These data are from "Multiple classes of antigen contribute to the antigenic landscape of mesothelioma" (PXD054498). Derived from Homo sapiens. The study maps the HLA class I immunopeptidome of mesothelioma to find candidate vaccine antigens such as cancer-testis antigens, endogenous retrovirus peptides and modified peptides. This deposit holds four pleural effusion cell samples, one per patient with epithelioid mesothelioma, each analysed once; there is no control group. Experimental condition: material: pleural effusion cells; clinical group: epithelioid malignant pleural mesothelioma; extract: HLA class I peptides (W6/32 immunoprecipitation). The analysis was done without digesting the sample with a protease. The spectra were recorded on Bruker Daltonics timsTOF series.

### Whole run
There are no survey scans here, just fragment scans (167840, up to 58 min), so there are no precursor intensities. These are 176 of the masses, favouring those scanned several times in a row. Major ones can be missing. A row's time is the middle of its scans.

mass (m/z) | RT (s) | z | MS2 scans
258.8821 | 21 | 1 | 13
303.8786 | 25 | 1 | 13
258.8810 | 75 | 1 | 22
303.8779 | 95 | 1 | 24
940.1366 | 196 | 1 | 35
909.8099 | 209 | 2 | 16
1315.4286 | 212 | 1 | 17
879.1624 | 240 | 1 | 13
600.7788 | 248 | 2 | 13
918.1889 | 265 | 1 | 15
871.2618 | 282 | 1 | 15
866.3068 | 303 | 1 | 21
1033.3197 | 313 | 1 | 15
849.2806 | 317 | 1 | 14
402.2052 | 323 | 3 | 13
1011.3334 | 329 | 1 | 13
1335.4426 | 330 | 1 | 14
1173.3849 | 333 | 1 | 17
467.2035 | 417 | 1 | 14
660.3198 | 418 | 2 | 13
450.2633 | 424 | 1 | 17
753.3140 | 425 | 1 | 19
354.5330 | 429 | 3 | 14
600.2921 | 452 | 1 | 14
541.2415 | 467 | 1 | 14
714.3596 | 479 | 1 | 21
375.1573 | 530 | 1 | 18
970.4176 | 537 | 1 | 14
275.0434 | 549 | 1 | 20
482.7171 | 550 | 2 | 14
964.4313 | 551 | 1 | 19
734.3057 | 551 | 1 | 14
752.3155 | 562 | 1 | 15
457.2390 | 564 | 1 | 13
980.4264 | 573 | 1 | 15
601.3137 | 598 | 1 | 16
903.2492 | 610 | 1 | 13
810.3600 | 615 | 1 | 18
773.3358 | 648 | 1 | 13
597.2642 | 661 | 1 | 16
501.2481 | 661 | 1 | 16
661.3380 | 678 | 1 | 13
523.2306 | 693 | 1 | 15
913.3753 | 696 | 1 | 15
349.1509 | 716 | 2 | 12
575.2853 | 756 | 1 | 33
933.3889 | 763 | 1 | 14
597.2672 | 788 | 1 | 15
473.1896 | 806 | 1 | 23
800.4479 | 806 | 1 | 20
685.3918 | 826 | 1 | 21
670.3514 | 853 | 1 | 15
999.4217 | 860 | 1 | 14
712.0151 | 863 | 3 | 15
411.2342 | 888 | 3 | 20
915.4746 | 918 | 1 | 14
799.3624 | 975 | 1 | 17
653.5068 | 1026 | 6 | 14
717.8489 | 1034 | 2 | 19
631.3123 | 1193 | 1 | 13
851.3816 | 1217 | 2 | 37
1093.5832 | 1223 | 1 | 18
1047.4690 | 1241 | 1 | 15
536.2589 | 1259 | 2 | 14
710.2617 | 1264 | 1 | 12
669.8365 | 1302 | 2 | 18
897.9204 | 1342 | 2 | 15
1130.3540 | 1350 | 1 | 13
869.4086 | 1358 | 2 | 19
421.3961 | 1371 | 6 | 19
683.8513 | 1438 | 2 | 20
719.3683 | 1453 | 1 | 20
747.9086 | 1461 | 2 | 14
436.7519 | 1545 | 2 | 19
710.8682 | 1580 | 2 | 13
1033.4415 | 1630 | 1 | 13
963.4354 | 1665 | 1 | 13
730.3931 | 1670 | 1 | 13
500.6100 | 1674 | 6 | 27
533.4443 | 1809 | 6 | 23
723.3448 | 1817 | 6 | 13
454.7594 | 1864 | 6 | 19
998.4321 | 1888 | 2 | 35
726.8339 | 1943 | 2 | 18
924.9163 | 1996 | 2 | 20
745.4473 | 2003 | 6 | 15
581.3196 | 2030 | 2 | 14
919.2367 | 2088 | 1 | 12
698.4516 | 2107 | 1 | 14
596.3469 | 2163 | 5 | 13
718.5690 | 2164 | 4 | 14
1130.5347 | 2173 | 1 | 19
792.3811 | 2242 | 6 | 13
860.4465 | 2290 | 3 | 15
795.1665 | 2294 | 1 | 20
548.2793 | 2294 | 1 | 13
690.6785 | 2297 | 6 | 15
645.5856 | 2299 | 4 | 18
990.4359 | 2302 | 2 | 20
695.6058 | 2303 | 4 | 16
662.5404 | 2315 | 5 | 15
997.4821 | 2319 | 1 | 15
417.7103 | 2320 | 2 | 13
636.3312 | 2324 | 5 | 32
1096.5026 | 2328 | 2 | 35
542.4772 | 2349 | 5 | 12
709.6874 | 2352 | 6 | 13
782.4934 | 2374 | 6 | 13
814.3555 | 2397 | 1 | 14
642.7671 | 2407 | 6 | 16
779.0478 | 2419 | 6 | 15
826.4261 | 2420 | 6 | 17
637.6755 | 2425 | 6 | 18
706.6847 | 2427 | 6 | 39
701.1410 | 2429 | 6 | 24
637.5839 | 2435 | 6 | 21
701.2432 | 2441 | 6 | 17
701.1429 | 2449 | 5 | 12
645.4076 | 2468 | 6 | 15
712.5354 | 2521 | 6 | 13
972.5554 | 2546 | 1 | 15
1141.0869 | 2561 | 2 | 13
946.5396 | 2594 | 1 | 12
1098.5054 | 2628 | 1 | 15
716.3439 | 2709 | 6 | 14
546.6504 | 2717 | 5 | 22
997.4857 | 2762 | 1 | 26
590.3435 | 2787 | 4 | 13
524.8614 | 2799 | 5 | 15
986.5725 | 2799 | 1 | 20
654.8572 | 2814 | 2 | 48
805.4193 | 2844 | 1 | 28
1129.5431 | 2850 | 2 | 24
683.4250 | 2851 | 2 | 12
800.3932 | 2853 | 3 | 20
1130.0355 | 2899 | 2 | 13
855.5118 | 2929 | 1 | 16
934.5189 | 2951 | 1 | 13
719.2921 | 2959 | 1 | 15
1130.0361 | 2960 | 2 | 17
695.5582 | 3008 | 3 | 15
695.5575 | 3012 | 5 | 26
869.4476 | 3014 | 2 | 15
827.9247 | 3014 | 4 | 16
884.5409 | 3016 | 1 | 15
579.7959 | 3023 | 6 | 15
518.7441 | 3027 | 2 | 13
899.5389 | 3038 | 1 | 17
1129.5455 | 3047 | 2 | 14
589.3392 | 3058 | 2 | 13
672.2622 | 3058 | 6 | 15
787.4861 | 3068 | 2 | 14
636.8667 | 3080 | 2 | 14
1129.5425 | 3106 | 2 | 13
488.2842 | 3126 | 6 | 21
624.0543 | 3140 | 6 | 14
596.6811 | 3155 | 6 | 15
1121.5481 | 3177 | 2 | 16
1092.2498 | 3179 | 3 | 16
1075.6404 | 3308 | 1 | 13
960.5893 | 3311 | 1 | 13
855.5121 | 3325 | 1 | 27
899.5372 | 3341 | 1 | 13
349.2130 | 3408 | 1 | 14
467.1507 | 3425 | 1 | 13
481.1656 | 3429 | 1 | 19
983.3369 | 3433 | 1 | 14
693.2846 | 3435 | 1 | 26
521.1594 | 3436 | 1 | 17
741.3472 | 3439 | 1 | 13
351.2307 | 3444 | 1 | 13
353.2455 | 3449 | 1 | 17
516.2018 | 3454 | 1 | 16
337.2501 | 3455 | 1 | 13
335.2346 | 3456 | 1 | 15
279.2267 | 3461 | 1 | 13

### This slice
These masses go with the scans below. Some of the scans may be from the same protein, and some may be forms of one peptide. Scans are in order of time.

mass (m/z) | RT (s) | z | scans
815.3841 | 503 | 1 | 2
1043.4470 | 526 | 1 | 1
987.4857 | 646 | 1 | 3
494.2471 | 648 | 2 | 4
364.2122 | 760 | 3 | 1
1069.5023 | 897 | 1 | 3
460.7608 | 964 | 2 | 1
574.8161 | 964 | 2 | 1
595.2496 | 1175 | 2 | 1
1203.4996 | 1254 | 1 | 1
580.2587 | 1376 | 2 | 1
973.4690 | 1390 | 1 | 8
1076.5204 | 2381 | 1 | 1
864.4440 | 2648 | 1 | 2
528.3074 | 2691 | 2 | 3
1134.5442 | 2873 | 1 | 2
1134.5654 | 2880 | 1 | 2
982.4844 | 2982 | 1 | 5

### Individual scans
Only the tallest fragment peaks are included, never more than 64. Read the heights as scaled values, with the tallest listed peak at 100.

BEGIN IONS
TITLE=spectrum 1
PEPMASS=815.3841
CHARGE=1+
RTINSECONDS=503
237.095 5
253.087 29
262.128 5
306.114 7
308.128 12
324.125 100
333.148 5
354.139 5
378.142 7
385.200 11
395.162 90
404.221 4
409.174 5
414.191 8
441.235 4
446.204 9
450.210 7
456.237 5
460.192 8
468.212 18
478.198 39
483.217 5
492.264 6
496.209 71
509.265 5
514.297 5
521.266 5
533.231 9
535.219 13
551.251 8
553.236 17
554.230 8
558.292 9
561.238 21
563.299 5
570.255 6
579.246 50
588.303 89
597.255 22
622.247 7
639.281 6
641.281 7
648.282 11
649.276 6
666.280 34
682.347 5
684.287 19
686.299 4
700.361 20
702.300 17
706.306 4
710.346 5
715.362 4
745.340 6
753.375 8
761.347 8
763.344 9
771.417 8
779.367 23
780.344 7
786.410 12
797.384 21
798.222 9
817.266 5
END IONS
Rank 1: DHAATTSL
Certainty: very high
Other contenders: nothing close
From: Hypoxia-inducible factor 1-alpha (HIF1A, Q16665)
Explained peaks: y5 (492.264), y6 +A (563.299), y7 +H (700.361), b2 +DH (253.087), b3 +A (324.125), b4 +A (395.162), b5 +T (496.209), b6 +T (597.255), b7 +S (684.287), y7-H2O (682.347), b5-H2O (478.198), b6-H2O (579.246), b7-H2O (666.280), a5 (468.212), p-H2O (797.384)

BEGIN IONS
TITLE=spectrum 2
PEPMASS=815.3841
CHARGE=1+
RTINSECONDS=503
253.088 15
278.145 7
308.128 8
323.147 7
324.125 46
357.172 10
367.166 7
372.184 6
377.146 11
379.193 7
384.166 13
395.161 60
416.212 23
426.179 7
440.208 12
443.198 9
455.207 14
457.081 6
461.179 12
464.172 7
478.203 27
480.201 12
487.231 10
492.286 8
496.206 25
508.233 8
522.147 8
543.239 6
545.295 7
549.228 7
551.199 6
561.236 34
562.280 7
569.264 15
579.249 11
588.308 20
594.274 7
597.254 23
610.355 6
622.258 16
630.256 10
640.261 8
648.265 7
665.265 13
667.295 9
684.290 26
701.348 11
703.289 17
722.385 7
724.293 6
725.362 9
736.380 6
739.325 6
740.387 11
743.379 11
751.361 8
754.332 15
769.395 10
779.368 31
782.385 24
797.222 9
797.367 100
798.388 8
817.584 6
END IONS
Same precursor as scan 1 and at about the same time. Recurring here: scan 1's b2, b3, b4, b5, b6 and b7.
Rank 1: DHAATTSL
Certainty: very high
Other contenders: nothing close
From: Hypoxia-inducible factor 1-alpha (HIF1A, Q16665)
Explained peaks: b2 +DH (253.088), b3 +A (324.125), b4 +A (395.161), b5 +T (496.206), b6 +T (597.254), b7 +S (684.290), b4-H2O (377.146), b5-H2O (478.203), b6-H2O (579.249), a4 (367.166), a6 (569.264), p-H2O (797.367)

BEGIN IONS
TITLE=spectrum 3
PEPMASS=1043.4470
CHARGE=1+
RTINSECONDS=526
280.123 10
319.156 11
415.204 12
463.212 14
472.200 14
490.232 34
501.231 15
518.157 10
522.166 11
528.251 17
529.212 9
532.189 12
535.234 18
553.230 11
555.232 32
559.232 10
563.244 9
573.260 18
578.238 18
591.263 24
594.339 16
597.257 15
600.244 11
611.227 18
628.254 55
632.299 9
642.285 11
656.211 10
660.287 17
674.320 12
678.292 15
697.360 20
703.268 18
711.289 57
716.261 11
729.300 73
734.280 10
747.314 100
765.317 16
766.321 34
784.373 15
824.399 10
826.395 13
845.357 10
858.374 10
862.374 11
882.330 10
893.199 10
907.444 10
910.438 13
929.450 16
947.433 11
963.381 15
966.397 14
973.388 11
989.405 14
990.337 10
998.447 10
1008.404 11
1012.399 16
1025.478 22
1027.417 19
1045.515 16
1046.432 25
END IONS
Rank 1: ETTSATSSPY
Certainty: high
Other contenders: nothing close
From: Hypoxia-inducible factor 1-alpha (HIF1A, Q16665)
Explained peaks: b6 (591.263), b7 +S (678.292), b8 +S (765.317), b9 +P (862.374), b5-H2O (472.200), b6-H2O (573.260), b7-H2O (660.287), b8-H2O (747.314)

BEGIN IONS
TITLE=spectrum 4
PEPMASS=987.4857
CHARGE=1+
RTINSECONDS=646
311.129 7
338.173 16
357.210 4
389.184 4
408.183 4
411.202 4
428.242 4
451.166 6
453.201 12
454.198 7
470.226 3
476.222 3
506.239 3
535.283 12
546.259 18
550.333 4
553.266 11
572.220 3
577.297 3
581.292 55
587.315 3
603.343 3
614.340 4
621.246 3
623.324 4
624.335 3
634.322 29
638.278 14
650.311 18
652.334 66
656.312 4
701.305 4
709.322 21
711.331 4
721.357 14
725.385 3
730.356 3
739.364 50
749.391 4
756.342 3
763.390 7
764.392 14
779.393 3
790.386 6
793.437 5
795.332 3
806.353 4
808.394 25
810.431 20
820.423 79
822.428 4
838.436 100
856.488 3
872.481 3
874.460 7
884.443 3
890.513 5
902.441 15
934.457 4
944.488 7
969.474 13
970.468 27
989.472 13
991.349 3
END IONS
Rank 1: SHLDKASVM
Certainty: very high
Other contenders: nothing close
From: Hypoxia-inducible factor 1-alpha (HIF1A, Q16665)
Explained peaks: y5 (535.283), y6 +D (650.311), y7 +L (763.390), b3 +SHL (338.173), b4 +D (453.201), b5 +K (581.292), b6 +A (652.334), b7 +S (739.364), b8 +V (838.436), y4-H2O (389.184), b6-H2O (634.322), b7-H2O (721.357), b8-H2O (820.423), a6 (624.335), a8 (810.431), p-H2O (969.474), p-NH3 (970.468), int(LDK) (357.210), int(LDKA) (428.242), b4 isotope (454.198)

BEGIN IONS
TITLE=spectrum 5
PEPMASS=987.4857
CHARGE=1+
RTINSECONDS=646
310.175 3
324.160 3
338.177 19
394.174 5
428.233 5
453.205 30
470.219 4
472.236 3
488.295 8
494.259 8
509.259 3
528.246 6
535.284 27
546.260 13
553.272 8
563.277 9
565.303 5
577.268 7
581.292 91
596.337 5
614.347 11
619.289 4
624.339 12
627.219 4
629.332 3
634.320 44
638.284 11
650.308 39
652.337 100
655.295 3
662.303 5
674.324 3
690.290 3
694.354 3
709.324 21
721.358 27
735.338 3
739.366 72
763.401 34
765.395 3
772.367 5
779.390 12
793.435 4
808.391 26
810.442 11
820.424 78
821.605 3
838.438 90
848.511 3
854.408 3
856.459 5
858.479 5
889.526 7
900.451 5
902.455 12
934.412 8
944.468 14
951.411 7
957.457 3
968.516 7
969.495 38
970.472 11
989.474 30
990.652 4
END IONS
Same precursor as scan 4 and at about the same time. Shared peaks include that scan's b4, b5, b6, b7, b8, y5, y6 and y7.
Rank 1: SHLDKASVM
Certainty: very high
Other contenders: nothing close
From: Hypoxia-inducible factor 1-alpha (HIF1A, Q16665)
Explained peaks: y5 (535.284), y6 +D (650.308), y7 +L (763.401), y8 +H (900.451), b3 +SHL (338.177), b4 +D (453.205), b5 +K (581.292), b6 +A (652.337), b7 +S (739.366), b8 +V (838.438), b5-H2O (563.277), b6-H2O (634.320), b7-H2O (721.358), b8-H2O (820.424), a3 (310.175), a6 (624.339), a8 (810.442), p-H2O (969.495), p-NH3 (970.472)

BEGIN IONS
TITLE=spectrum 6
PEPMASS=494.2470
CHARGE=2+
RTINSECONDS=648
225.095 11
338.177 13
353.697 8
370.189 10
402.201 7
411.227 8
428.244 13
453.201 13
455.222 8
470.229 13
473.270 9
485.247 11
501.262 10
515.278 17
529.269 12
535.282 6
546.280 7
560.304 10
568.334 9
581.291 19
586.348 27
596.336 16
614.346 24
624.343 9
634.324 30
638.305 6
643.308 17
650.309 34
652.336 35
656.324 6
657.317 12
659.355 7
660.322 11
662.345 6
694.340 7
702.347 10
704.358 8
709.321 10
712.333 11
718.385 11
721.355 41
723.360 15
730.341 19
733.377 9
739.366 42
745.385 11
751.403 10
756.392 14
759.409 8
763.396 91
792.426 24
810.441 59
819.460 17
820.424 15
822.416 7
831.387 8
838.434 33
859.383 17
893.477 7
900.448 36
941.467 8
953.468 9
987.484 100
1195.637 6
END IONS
The same neutral mass as scan 4, in a different charge state and at about the same time. Shared peaks include that scan's b4, b5, b6, b7, b8, y5, y6 and y7.
Rank 1: SHLDKASVM
Certainty: very high
Other contenders: nothing close
From: Hypoxia-inducible factor 1-alpha (HIF1A, Q16665)
Explained peaks: y5 (535.282), y6 +D (650.309), y7 +L (763.396), y8 +H (900.448), b2 +SH (225.095), b3 +L (338.177), b4 +D (453.201), b5 +K (581.291), b6 +A (652.336), b7 +S (739.366), b7²⁺ (370.189), b8 +V (838.434), y7-H2O (745.385), b6-H2O (634.324), b7-H2O (721.355), b8-H2O (820.424), a6 (624.343), a8 (810.441), p-H2O²⁺ (485.247), p (987.484), int(LDKA) (428.244)

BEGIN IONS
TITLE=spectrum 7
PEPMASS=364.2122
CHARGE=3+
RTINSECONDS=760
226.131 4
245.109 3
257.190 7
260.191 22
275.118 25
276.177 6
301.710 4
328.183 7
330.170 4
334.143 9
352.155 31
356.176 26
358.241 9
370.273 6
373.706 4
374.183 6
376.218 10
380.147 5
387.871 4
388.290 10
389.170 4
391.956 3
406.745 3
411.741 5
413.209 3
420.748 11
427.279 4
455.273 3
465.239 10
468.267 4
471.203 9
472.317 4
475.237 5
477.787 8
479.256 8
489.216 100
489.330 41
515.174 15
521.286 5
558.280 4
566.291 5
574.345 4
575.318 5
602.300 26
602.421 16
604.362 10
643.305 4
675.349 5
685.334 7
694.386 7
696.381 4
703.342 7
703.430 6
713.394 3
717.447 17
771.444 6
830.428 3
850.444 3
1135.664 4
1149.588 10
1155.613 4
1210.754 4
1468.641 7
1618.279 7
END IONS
Rank 1: HHVDITKKL
Certainty: very high
Other contenders: nothing close
From: Protein THEMIS (THEMIS, Q8N1K5)
Explained peaks: y2 +KL (260.191), y3 +K (388.290), y4 +T (489.330), y5 +I (602.421), y5²⁺ (301.710), y6 +D (717.447), b2 +HH (275.118), b3 +V (374.183), b4 +D (489.216), b4²⁺ (245.109), b5 +I (602.300), b6 +T (703.342), y3-H2O (370.273), y4-NH3 (472.317), y8-H2O²⁺ (468.267), b3-H2O (356.176), b4-H2O (471.203), b6-H2O (685.334), a6 (675.349), int(KK) (257.190), int(VDI) (328.183), int(HVD) (352.155), int(TKK) (358.241), int(HVDI) (465.239)

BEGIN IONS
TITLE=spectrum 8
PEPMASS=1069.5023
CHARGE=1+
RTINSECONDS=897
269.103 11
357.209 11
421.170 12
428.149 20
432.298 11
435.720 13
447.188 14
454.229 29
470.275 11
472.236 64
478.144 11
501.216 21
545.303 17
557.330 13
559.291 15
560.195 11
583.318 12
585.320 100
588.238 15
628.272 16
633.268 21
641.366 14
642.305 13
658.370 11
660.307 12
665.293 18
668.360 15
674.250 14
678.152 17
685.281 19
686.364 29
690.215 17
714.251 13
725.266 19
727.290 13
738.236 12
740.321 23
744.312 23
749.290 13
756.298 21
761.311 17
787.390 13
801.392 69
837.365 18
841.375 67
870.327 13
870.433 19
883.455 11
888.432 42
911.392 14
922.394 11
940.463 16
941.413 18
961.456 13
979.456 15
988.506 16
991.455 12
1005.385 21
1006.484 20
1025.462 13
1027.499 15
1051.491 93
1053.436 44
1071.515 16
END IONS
Rank 1: EVKDITDSY
Certainty: very high
Other contenders: nothing close
From: Protein THEMIS (THEMIS, Q8N1K5)
Explained peaks: y7 (841.375), y8 +V (940.463), b3 +EVK (357.209), b4 +D (472.236), b5 +I (585.320), b6 +T (686.364), b7 +D (801.392), b8 +S (888.432), b4-H2O (454.229), b6-H2O (668.360), a5 (557.330), a6 (658.370), p-H2O (1051.491)

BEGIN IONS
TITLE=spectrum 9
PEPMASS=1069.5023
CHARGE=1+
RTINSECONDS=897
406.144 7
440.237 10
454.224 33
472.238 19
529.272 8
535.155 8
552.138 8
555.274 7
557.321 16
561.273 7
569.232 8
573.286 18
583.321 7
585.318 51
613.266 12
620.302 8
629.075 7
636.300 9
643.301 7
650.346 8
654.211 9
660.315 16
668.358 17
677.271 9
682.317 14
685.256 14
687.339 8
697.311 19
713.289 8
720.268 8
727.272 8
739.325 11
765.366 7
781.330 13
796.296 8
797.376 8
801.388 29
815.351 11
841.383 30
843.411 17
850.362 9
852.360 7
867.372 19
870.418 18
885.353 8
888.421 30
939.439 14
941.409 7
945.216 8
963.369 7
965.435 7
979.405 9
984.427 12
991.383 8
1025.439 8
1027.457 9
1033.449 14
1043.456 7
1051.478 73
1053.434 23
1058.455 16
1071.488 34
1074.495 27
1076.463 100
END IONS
The same precursor as scan 8 and at about the same time. Recurring here: scan 8's b4, b5, b7, b8 and y7.
Rank 1: EVKDITDSY
Certainty: very high
Other contenders: nothing close
From: Protein THEMIS (THEMIS, Q8N1K5)
Explained peaks: y6 (713.289), y7 +K (841.383), b4 (472.238), b5 +I (585.318), b7 +TD (801.388), b8 +S (888.421), b4-H2O (454.224), b6-H2O (668.358), b8-H2O (870.418), a5 (557.321), p-H2O (1051.478)

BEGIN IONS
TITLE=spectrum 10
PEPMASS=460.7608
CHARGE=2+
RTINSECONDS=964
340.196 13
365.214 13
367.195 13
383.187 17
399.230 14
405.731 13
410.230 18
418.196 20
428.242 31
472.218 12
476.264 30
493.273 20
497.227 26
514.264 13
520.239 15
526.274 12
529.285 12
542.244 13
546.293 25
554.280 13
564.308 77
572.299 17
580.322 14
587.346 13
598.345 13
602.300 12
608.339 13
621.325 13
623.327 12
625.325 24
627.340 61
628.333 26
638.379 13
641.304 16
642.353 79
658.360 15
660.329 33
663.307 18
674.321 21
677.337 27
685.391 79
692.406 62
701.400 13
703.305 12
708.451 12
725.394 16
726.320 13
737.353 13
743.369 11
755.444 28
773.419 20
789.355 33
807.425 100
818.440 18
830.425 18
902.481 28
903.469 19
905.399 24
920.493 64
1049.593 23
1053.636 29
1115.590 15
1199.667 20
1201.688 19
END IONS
Rank 1: LDKAQAKF
Certainty: very high
Other contenders: nothing close
From: E3 ubiquitin-protein ligase TRIM8 (TRIM8, Q9BZR9)
Explained peaks: y3 +AKF (365.214), y4 +Q (493.273), y5 +A (564.308), y6 +K (692.406), y7 +D (807.425), b4 (428.242), b6 +QA (627.340), b7 +K (755.444), b4-H2O (410.230), int(KAQA) (399.230), b6 isotope (628.333)

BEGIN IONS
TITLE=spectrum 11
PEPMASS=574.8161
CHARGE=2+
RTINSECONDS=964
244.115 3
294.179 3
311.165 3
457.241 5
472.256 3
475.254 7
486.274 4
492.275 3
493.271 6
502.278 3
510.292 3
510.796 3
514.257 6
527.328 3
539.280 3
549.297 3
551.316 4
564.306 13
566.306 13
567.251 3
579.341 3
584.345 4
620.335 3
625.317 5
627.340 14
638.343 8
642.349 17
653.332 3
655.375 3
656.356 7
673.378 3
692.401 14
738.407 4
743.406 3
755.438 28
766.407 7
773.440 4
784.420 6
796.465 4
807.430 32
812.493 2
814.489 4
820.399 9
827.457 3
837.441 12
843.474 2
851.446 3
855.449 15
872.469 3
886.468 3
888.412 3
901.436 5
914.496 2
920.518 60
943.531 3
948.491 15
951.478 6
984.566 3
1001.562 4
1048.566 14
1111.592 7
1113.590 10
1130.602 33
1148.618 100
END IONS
Against scan 10, the neutral mass is about 228.11 Da heavier. Recurring here: that scan's y4, y5, y6 and y7. Shifted by that mass: scan 10's b4 to 656.356 (b6 here), b6 to 855.449 (b8 here).
Rank 1: EVLDKAQAKF
Certainty: very high
Other contenders: nothing close
From: E3 ubiquitin-protein ligase TRIM8 (TRIM8, Q9BZR9)
Explained peaks: y2 +KF (294.179), y4 +QA (493.271), y5 +A (564.306), y6 +K (692.401), y7 +D (807.430), y8 +L (920.518), y9²⁺ +V (510.292), b6 (656.356), b7 +Q (784.420), b8 +A (855.449), b9²⁺ +K (492.275), y9-H2O (1001.562), b6-H2O (638.343), b7-H2O (766.407), b8-H2O (837.441), a8 (827.457), p-NH3²⁺ (566.306), p (1148.618)

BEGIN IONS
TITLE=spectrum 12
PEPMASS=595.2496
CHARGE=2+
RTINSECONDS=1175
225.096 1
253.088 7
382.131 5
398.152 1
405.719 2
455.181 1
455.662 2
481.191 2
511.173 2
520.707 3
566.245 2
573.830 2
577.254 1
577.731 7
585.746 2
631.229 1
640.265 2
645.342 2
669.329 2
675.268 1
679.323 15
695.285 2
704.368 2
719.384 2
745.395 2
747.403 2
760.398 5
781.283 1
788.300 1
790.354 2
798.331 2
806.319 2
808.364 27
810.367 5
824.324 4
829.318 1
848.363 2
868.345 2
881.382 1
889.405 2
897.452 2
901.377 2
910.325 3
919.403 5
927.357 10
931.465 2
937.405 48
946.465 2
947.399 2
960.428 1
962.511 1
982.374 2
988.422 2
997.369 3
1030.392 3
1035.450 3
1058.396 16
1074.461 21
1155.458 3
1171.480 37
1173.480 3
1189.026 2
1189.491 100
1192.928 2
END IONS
Rank 1: DHEEMREML
Certainty: very high
Other contenders: nothing close
From: Hypoxia-inducible factor 1-alpha (HIF1A, Q16665)
Explained peaks: y5 (679.323), y6 +E (808.364), y7 +E (937.405), y8 +H (1074.461), b2 +DH (253.088), b3 +E (382.131), b4 +E (511.173), b7 +MRE (927.357), b8 +M (1058.396), y6-H2O (790.354), y7-H2O (919.403), b6-NH3 (781.283), b7-NH3 (910.325), b7-H2O²⁺ (455.181), b7-NH3²⁺ (455.662), a2 (225.096), a8 (1030.392), p (1189.491)

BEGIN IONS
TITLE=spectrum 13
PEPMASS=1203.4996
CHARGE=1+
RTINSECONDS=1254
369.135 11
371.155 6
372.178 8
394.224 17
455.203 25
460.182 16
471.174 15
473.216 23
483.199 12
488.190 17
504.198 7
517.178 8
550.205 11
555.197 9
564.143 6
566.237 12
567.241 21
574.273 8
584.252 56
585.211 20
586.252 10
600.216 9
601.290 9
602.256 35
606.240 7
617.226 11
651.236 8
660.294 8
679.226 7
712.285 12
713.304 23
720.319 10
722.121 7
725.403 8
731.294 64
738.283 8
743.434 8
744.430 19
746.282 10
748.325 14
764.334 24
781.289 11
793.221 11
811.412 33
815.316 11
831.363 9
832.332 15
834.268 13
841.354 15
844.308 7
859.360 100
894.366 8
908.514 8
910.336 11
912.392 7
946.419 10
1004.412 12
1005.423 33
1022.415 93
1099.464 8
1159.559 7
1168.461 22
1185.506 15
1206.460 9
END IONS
Rank 1: EEITEEQYY
Certainty: very high
Other contenders: nothing close
From: Protein THEMIS (THEMIS, Q8N1K5)
Explained peaks: y6 (832.332), b3 +EEI (372.178), b4 +T (473.216), b5 +E (602.256), b6 +E (731.294), b7 +Q (859.360), b8 +Y (1022.415), y4-NH3 (585.211), y6-NH3 (815.316), b4-H2O (455.203), b5-H2O (584.252), b6-H2O (713.304), b7-H2O (841.354), b8-H2O (1004.412), a7 (831.363), p-H2O (1185.506), int(TEEQ) (488.190), int(EEQY) (550.205)

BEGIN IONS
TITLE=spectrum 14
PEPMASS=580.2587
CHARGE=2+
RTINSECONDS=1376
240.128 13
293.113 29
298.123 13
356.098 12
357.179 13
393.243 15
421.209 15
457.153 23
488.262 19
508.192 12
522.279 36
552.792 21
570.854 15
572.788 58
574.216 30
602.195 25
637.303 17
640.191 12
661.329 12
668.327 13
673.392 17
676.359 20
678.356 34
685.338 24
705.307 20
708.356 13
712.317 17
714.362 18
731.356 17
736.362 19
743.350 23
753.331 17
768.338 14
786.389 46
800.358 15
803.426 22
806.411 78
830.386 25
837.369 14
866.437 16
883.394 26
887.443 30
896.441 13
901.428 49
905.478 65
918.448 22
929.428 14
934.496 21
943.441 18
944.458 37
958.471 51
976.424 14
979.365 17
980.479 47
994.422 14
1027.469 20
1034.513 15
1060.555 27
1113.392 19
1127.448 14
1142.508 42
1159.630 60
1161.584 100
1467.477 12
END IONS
Rank 1: EEDTYEKVF
Certainty: very high
Other contenders: nothing close
From: 17S U2 SnRNP complex component HTATSF1 (HTATSF1, O43719)
Explained peaks: y3 +KVF (393.243), y4 +E (522.279), y5 +Y (685.338), y6 +T (786.389), y7 +D (901.428), b8 (994.422), y5-NH3 (668.327), y7-H2O (883.394), b3-H2O (356.098), b4-H2O (457.153), b8-H2O (976.424)

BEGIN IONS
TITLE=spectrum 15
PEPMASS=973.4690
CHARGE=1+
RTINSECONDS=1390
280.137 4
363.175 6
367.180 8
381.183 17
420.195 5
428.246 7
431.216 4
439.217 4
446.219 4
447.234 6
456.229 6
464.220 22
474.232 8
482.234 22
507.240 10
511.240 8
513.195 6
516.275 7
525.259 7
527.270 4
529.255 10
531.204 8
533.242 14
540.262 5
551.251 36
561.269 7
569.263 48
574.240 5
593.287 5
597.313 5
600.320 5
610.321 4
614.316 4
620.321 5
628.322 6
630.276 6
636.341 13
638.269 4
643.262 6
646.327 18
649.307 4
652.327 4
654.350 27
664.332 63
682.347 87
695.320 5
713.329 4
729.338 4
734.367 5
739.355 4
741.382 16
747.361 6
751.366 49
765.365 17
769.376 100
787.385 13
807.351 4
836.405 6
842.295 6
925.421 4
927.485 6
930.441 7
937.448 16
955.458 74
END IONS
Rank 1: HAATTSLSW
Certainty: very high
Other contenders: nothing close
From: Hypoxia-inducible factor 1-alpha (HIF1A, Q16665)
Explained peaks: y5 (593.287), y7 +AT (765.365), y8 +A (836.405), b3 +HAA (280.137), b4 +T (381.183), b5 +T (482.234), b6 +S (569.263), b7 +L (682.347), b8 +S (769.376), y4-H2O (474.232), y7-H2O (747.361), b4-H2O (363.175), b5-H2O (464.220), b6-H2O (551.251), b7-H2O (664.332), b8-H2O (751.366), a7 (654.350), a8 (741.382), p-H2O (955.458)

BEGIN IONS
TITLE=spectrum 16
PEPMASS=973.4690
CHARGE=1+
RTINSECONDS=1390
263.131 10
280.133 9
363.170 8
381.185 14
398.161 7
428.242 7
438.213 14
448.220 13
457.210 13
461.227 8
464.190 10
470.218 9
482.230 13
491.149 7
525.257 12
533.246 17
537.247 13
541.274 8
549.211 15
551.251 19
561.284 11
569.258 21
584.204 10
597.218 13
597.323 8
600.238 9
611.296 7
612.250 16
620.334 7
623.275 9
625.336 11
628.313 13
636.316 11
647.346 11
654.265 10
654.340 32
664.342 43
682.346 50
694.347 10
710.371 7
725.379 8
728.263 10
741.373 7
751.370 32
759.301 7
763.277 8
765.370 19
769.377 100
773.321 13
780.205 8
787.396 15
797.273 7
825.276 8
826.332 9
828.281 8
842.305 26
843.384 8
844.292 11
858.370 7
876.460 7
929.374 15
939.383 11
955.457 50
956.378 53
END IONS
The same precursor as scan 15 and at about the same time. Recurring here: scan 15's b4, b5, b6, b7, b8 and y7.
Rank 1: HAATTSLSW
Certainty: very high
Other contenders: nothing close
From: Hypoxia-inducible factor 1-alpha (HIF1A, Q16665)
Explained peaks: y7 (765.370), b4 (381.185), b5 +T (482.230), b6 +S (569.258), b7 +L (682.346), b8 +S (769.377), b4-H2O (363.170), b6-H2O (551.251), b7-H2O (664.342), b8-H2O (751.370), a6 (541.274), a8 (741.373), p-H2O (955.457)

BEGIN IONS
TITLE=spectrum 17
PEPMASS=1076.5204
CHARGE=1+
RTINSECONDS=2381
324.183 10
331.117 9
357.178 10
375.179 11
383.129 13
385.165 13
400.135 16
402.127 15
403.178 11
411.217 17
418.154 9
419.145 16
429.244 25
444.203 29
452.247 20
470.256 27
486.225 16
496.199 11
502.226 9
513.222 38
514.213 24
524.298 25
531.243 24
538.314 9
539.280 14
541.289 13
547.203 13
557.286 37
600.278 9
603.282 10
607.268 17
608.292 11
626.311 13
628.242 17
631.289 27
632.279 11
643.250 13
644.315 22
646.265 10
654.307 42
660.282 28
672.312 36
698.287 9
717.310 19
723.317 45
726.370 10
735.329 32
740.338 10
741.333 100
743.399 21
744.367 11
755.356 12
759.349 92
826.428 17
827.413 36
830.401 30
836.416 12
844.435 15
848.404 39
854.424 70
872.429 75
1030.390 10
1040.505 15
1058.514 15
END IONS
Rank 1: EVIQSDSLW
Certainty: very high
Other contenders: nothing close
From: Protein disulfide-isomerase A6 (PDIA6, Q15084)
Explained peaks: y5 (607.268), y6 +Q (735.329), y7 +I (848.404), b4 (470.256), b5 +S (557.286), b6 +D (672.312), b7 +S (759.349), b8 +L (872.429), y4-H2O (502.226), y6-H2O (717.310), y7-H2O (830.401), b4-H2O (452.247), b5-H2O (539.280), b6-H2O (654.307), b7-H2O (741.333), b8-H2O (854.424), a6 (644.315), a8 (844.435), p-H2O (1058.514), int(QSD) (331.117), int(SDSL) (403.178), int(QSDS) (418.154), int(IQSD) (444.203)

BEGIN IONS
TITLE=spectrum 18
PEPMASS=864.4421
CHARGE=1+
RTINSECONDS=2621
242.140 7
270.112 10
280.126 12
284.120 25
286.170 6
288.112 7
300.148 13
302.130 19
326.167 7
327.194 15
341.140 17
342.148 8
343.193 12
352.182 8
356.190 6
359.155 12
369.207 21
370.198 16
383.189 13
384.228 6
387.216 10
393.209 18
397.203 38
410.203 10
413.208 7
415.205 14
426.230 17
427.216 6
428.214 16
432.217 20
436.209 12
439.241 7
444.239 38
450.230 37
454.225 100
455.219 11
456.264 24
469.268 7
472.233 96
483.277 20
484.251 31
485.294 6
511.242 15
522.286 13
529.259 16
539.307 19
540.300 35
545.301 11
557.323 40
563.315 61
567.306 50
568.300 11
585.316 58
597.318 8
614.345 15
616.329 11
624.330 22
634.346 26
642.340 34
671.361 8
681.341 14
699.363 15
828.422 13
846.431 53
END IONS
Rank 1: ETALGIGGF
Certainty: very high
Other contenders: nothing close
From: Protein disulfide-isomerase A6 (PDIA6, Q15084)
Explained peaks: y3 +GGF (280.126), y4 +I (393.209), y5 +G (450.230), y6 +L (563.315), y7 +A (634.346), b3 +ETA (302.130), b4 +L (415.205), b5 +G (472.233), b6 +I (585.316), b7 +G (642.340), b8 +G (699.363), b4-H2O (397.203), b5-H2O (454.225), b6-H2O (567.306), b7-H2O (624.330), b8-H2O (681.341), a4 (387.216), a5 (444.239), a6 (557.323), a7 (614.345), a8 (671.361), p-H2O (846.431), int(TAL) (286.170), int(TALG) (343.193), b6-H2O isotope (568.300)

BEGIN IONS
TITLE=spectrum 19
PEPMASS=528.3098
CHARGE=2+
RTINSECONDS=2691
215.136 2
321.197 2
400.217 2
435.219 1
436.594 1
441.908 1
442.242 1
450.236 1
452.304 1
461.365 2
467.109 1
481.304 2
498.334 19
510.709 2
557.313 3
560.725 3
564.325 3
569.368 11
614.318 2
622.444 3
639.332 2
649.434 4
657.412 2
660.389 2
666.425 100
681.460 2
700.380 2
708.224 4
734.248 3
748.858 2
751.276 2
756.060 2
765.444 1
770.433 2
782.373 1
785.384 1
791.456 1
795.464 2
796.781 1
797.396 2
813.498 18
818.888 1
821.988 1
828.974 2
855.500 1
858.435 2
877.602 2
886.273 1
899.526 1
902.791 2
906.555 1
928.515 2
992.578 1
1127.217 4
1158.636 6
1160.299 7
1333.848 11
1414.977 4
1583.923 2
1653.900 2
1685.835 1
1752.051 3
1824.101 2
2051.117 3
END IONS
Rank 1: ELFPAPILR
Certainty: very high
Other contenders: nothing close
From: Fc receptor-like A (FCRLA, Q7L513)
Explained peaks: y4 (498.334), y5 +A (569.368), y6 +P (666.425), y7 +F (813.498), y4-NH3 (481.304), a2 (215.136)

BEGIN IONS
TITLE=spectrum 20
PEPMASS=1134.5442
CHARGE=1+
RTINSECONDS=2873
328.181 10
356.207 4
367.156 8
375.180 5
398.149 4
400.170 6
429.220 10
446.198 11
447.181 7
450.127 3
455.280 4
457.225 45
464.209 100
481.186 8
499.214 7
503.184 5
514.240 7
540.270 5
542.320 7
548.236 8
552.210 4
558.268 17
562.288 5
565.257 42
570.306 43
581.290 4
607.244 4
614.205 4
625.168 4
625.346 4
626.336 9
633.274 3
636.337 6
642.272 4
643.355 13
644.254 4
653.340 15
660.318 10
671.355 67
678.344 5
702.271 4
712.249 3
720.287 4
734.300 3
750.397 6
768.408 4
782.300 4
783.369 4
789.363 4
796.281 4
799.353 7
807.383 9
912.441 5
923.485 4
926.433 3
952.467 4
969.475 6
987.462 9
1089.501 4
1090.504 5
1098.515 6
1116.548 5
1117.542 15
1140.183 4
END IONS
Rank 1: DVIELTPSNF
Certainty: high
Other contenders: nothing close
From: Protein disulfide-isomerase A6 (PDIA6, Q15084)
Explained peaks: y3 +SNF (367.156), y4 +P (464.209), y5 +T (565.257), y6 +L (678.344), y7 +E (807.383), b3 +DVI (328.181), b4 +E (457.225), b5 +L (570.306), b6 +T (671.355), b7 +P (768.408), b9 +SN (969.475), y4-H2O (446.198), y5-NH3 (548.236), y6-H2O (660.318), y7-H2O (789.363), b6-H2O (653.340), b7-H2O (750.397), b9-NH3 (952.467), a5 (542.320), a6 (643.355), p-H2O (1116.548), p-NH3 (1117.542), int(VIEL) (455.280)

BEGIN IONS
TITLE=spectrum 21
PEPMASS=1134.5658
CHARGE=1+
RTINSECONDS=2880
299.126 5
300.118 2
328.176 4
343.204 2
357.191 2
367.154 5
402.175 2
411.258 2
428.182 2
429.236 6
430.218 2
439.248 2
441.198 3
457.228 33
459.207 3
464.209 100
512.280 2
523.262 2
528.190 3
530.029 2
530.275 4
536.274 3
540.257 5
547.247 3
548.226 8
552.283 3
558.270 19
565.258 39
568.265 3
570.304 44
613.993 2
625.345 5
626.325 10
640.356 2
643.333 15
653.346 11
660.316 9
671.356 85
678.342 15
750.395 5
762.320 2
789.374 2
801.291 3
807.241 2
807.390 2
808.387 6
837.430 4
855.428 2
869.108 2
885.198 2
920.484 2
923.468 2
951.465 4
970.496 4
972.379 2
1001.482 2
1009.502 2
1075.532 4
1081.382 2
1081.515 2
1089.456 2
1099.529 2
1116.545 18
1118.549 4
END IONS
Same precursor as scan 20 and at about the same time. The peaks in common include that scan's b4, b5, b6, y3, y4, y5, y6 and y7.
Rank 1: DVIELTPSNF
Certainty: very high
Other contenders: nothing close
From: Protein disulfide-isomerase A6 (PDIA6, Q15084)
Explained peaks: y3 +SNF (367.154), y4 +P (464.209), y5 +T (565.258), y6 +L (678.342), y7 +E (807.390), y8 +I (920.484), b3 +DVI (328.176), b4 +E (457.228), b5 +L (570.304), b6 +T (671.356), b8 +PS (855.428), y5-H2O (547.247), y5-NH3 (548.226), y6-H2O (660.316), y7-H2O (789.374), b5-H2O (552.283), b6-H2O (653.346), b7-H2O (750.395), b8-H2O (837.430), b9-H2O (951.465), a4 (429.236), p-H2O (1116.545)

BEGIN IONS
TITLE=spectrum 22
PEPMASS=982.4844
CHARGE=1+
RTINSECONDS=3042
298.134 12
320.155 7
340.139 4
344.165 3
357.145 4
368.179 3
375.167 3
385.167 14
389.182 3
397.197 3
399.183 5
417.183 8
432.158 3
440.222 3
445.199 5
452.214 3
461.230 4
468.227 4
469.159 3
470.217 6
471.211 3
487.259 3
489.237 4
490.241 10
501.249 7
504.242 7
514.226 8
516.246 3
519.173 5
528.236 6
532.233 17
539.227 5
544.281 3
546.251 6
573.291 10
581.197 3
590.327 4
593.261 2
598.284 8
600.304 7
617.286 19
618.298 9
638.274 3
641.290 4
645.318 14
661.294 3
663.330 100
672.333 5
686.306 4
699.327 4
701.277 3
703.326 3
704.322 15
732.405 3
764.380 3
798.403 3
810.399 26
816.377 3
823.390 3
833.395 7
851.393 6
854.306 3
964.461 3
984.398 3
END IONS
Rank 1: TAFPEASFL
Certainty: very high
Other contenders: nothing close
From: E3 ubiquitin-protein ligase TRIM8 (TRIM8, Q9BZR9)
Explained peaks: y6 (663.330), y7 +F (810.399), b3 +TAF (320.155), b5 +PE (546.251), b6 +A (617.286), b7 +S (704.322), b8 +F (851.393), y6-H2O (645.318), b5-H2O (528.236), b7-H2O (686.306), a8 (823.390), p-H2O (964.461), int(PEA) (298.134), int(PEAS) (385.167), int(AFPE) (445.199), int(PEASF) (532.233), b6 isotope (618.298)

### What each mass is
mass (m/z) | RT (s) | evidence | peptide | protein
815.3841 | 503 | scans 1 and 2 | DHAATTSL | HIF1A
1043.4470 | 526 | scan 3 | ETTSATSSPY | HIF1A
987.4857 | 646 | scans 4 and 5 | SHLDKASVM | HIF1A
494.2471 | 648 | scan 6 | SHLDKASVM | HIF1A
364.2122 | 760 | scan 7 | HHVDITKKL | THEMIS
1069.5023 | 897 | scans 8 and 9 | EVKDITDSY | THEMIS
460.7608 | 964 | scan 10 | LDKAQAKF | TRIM8
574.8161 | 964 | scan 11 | EVLDKAQAKF | TRIM8
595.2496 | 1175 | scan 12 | DHEEMREML | HIF1A
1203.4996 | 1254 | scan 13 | EEITEEQYY | THEMIS
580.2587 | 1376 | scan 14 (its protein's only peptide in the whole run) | EEDTYEKVF | HTATSF1 (rests on one peptide)
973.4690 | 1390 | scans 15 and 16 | HAATTSLSW | HIF1A
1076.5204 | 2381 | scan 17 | EVIQSDSLW | PDIA6
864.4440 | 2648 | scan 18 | ETALGIGGF | PDIA6
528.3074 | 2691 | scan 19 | ELFPAPILR | FCRLA
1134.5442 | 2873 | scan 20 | DVIELTPSNF | PDIA6
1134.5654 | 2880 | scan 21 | DVIELTPSNF | PDIA6
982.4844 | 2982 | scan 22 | TAFPEASFL | TRIM8

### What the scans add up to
- Scans 1, 2, 3, 4, 5, 6, 12, 15 and 16: 5 peptides of Hypoxia-inducible factor 1-alpha (HIF1A, Q16665). These scans cover residues 52-60, 140-148, 650-659 and 743-752 of its 826 residues.
- Scans 7, 8, 9 and 13: 3 peptides of Protein THEMIS (THEMIS, Q8N1K5). These scans cover residues 251-259, 533-541 and 588-596 of its 641 residues.
- Scans 10, 11 and 22: 3 peptides of E3 ubiquitin-protein ligase TRIM8 (TRIM8, Q9BZR9). These scans cover residues 252-261 and 381-389 of its 551 residues.
- Scans 17, 18, 20 and 21: 3 peptides of Protein disulfide-isomerase A6 (PDIA6, Q15084). These scans cover residues 26-35, 38-46 and 346-354 of its 440 residues.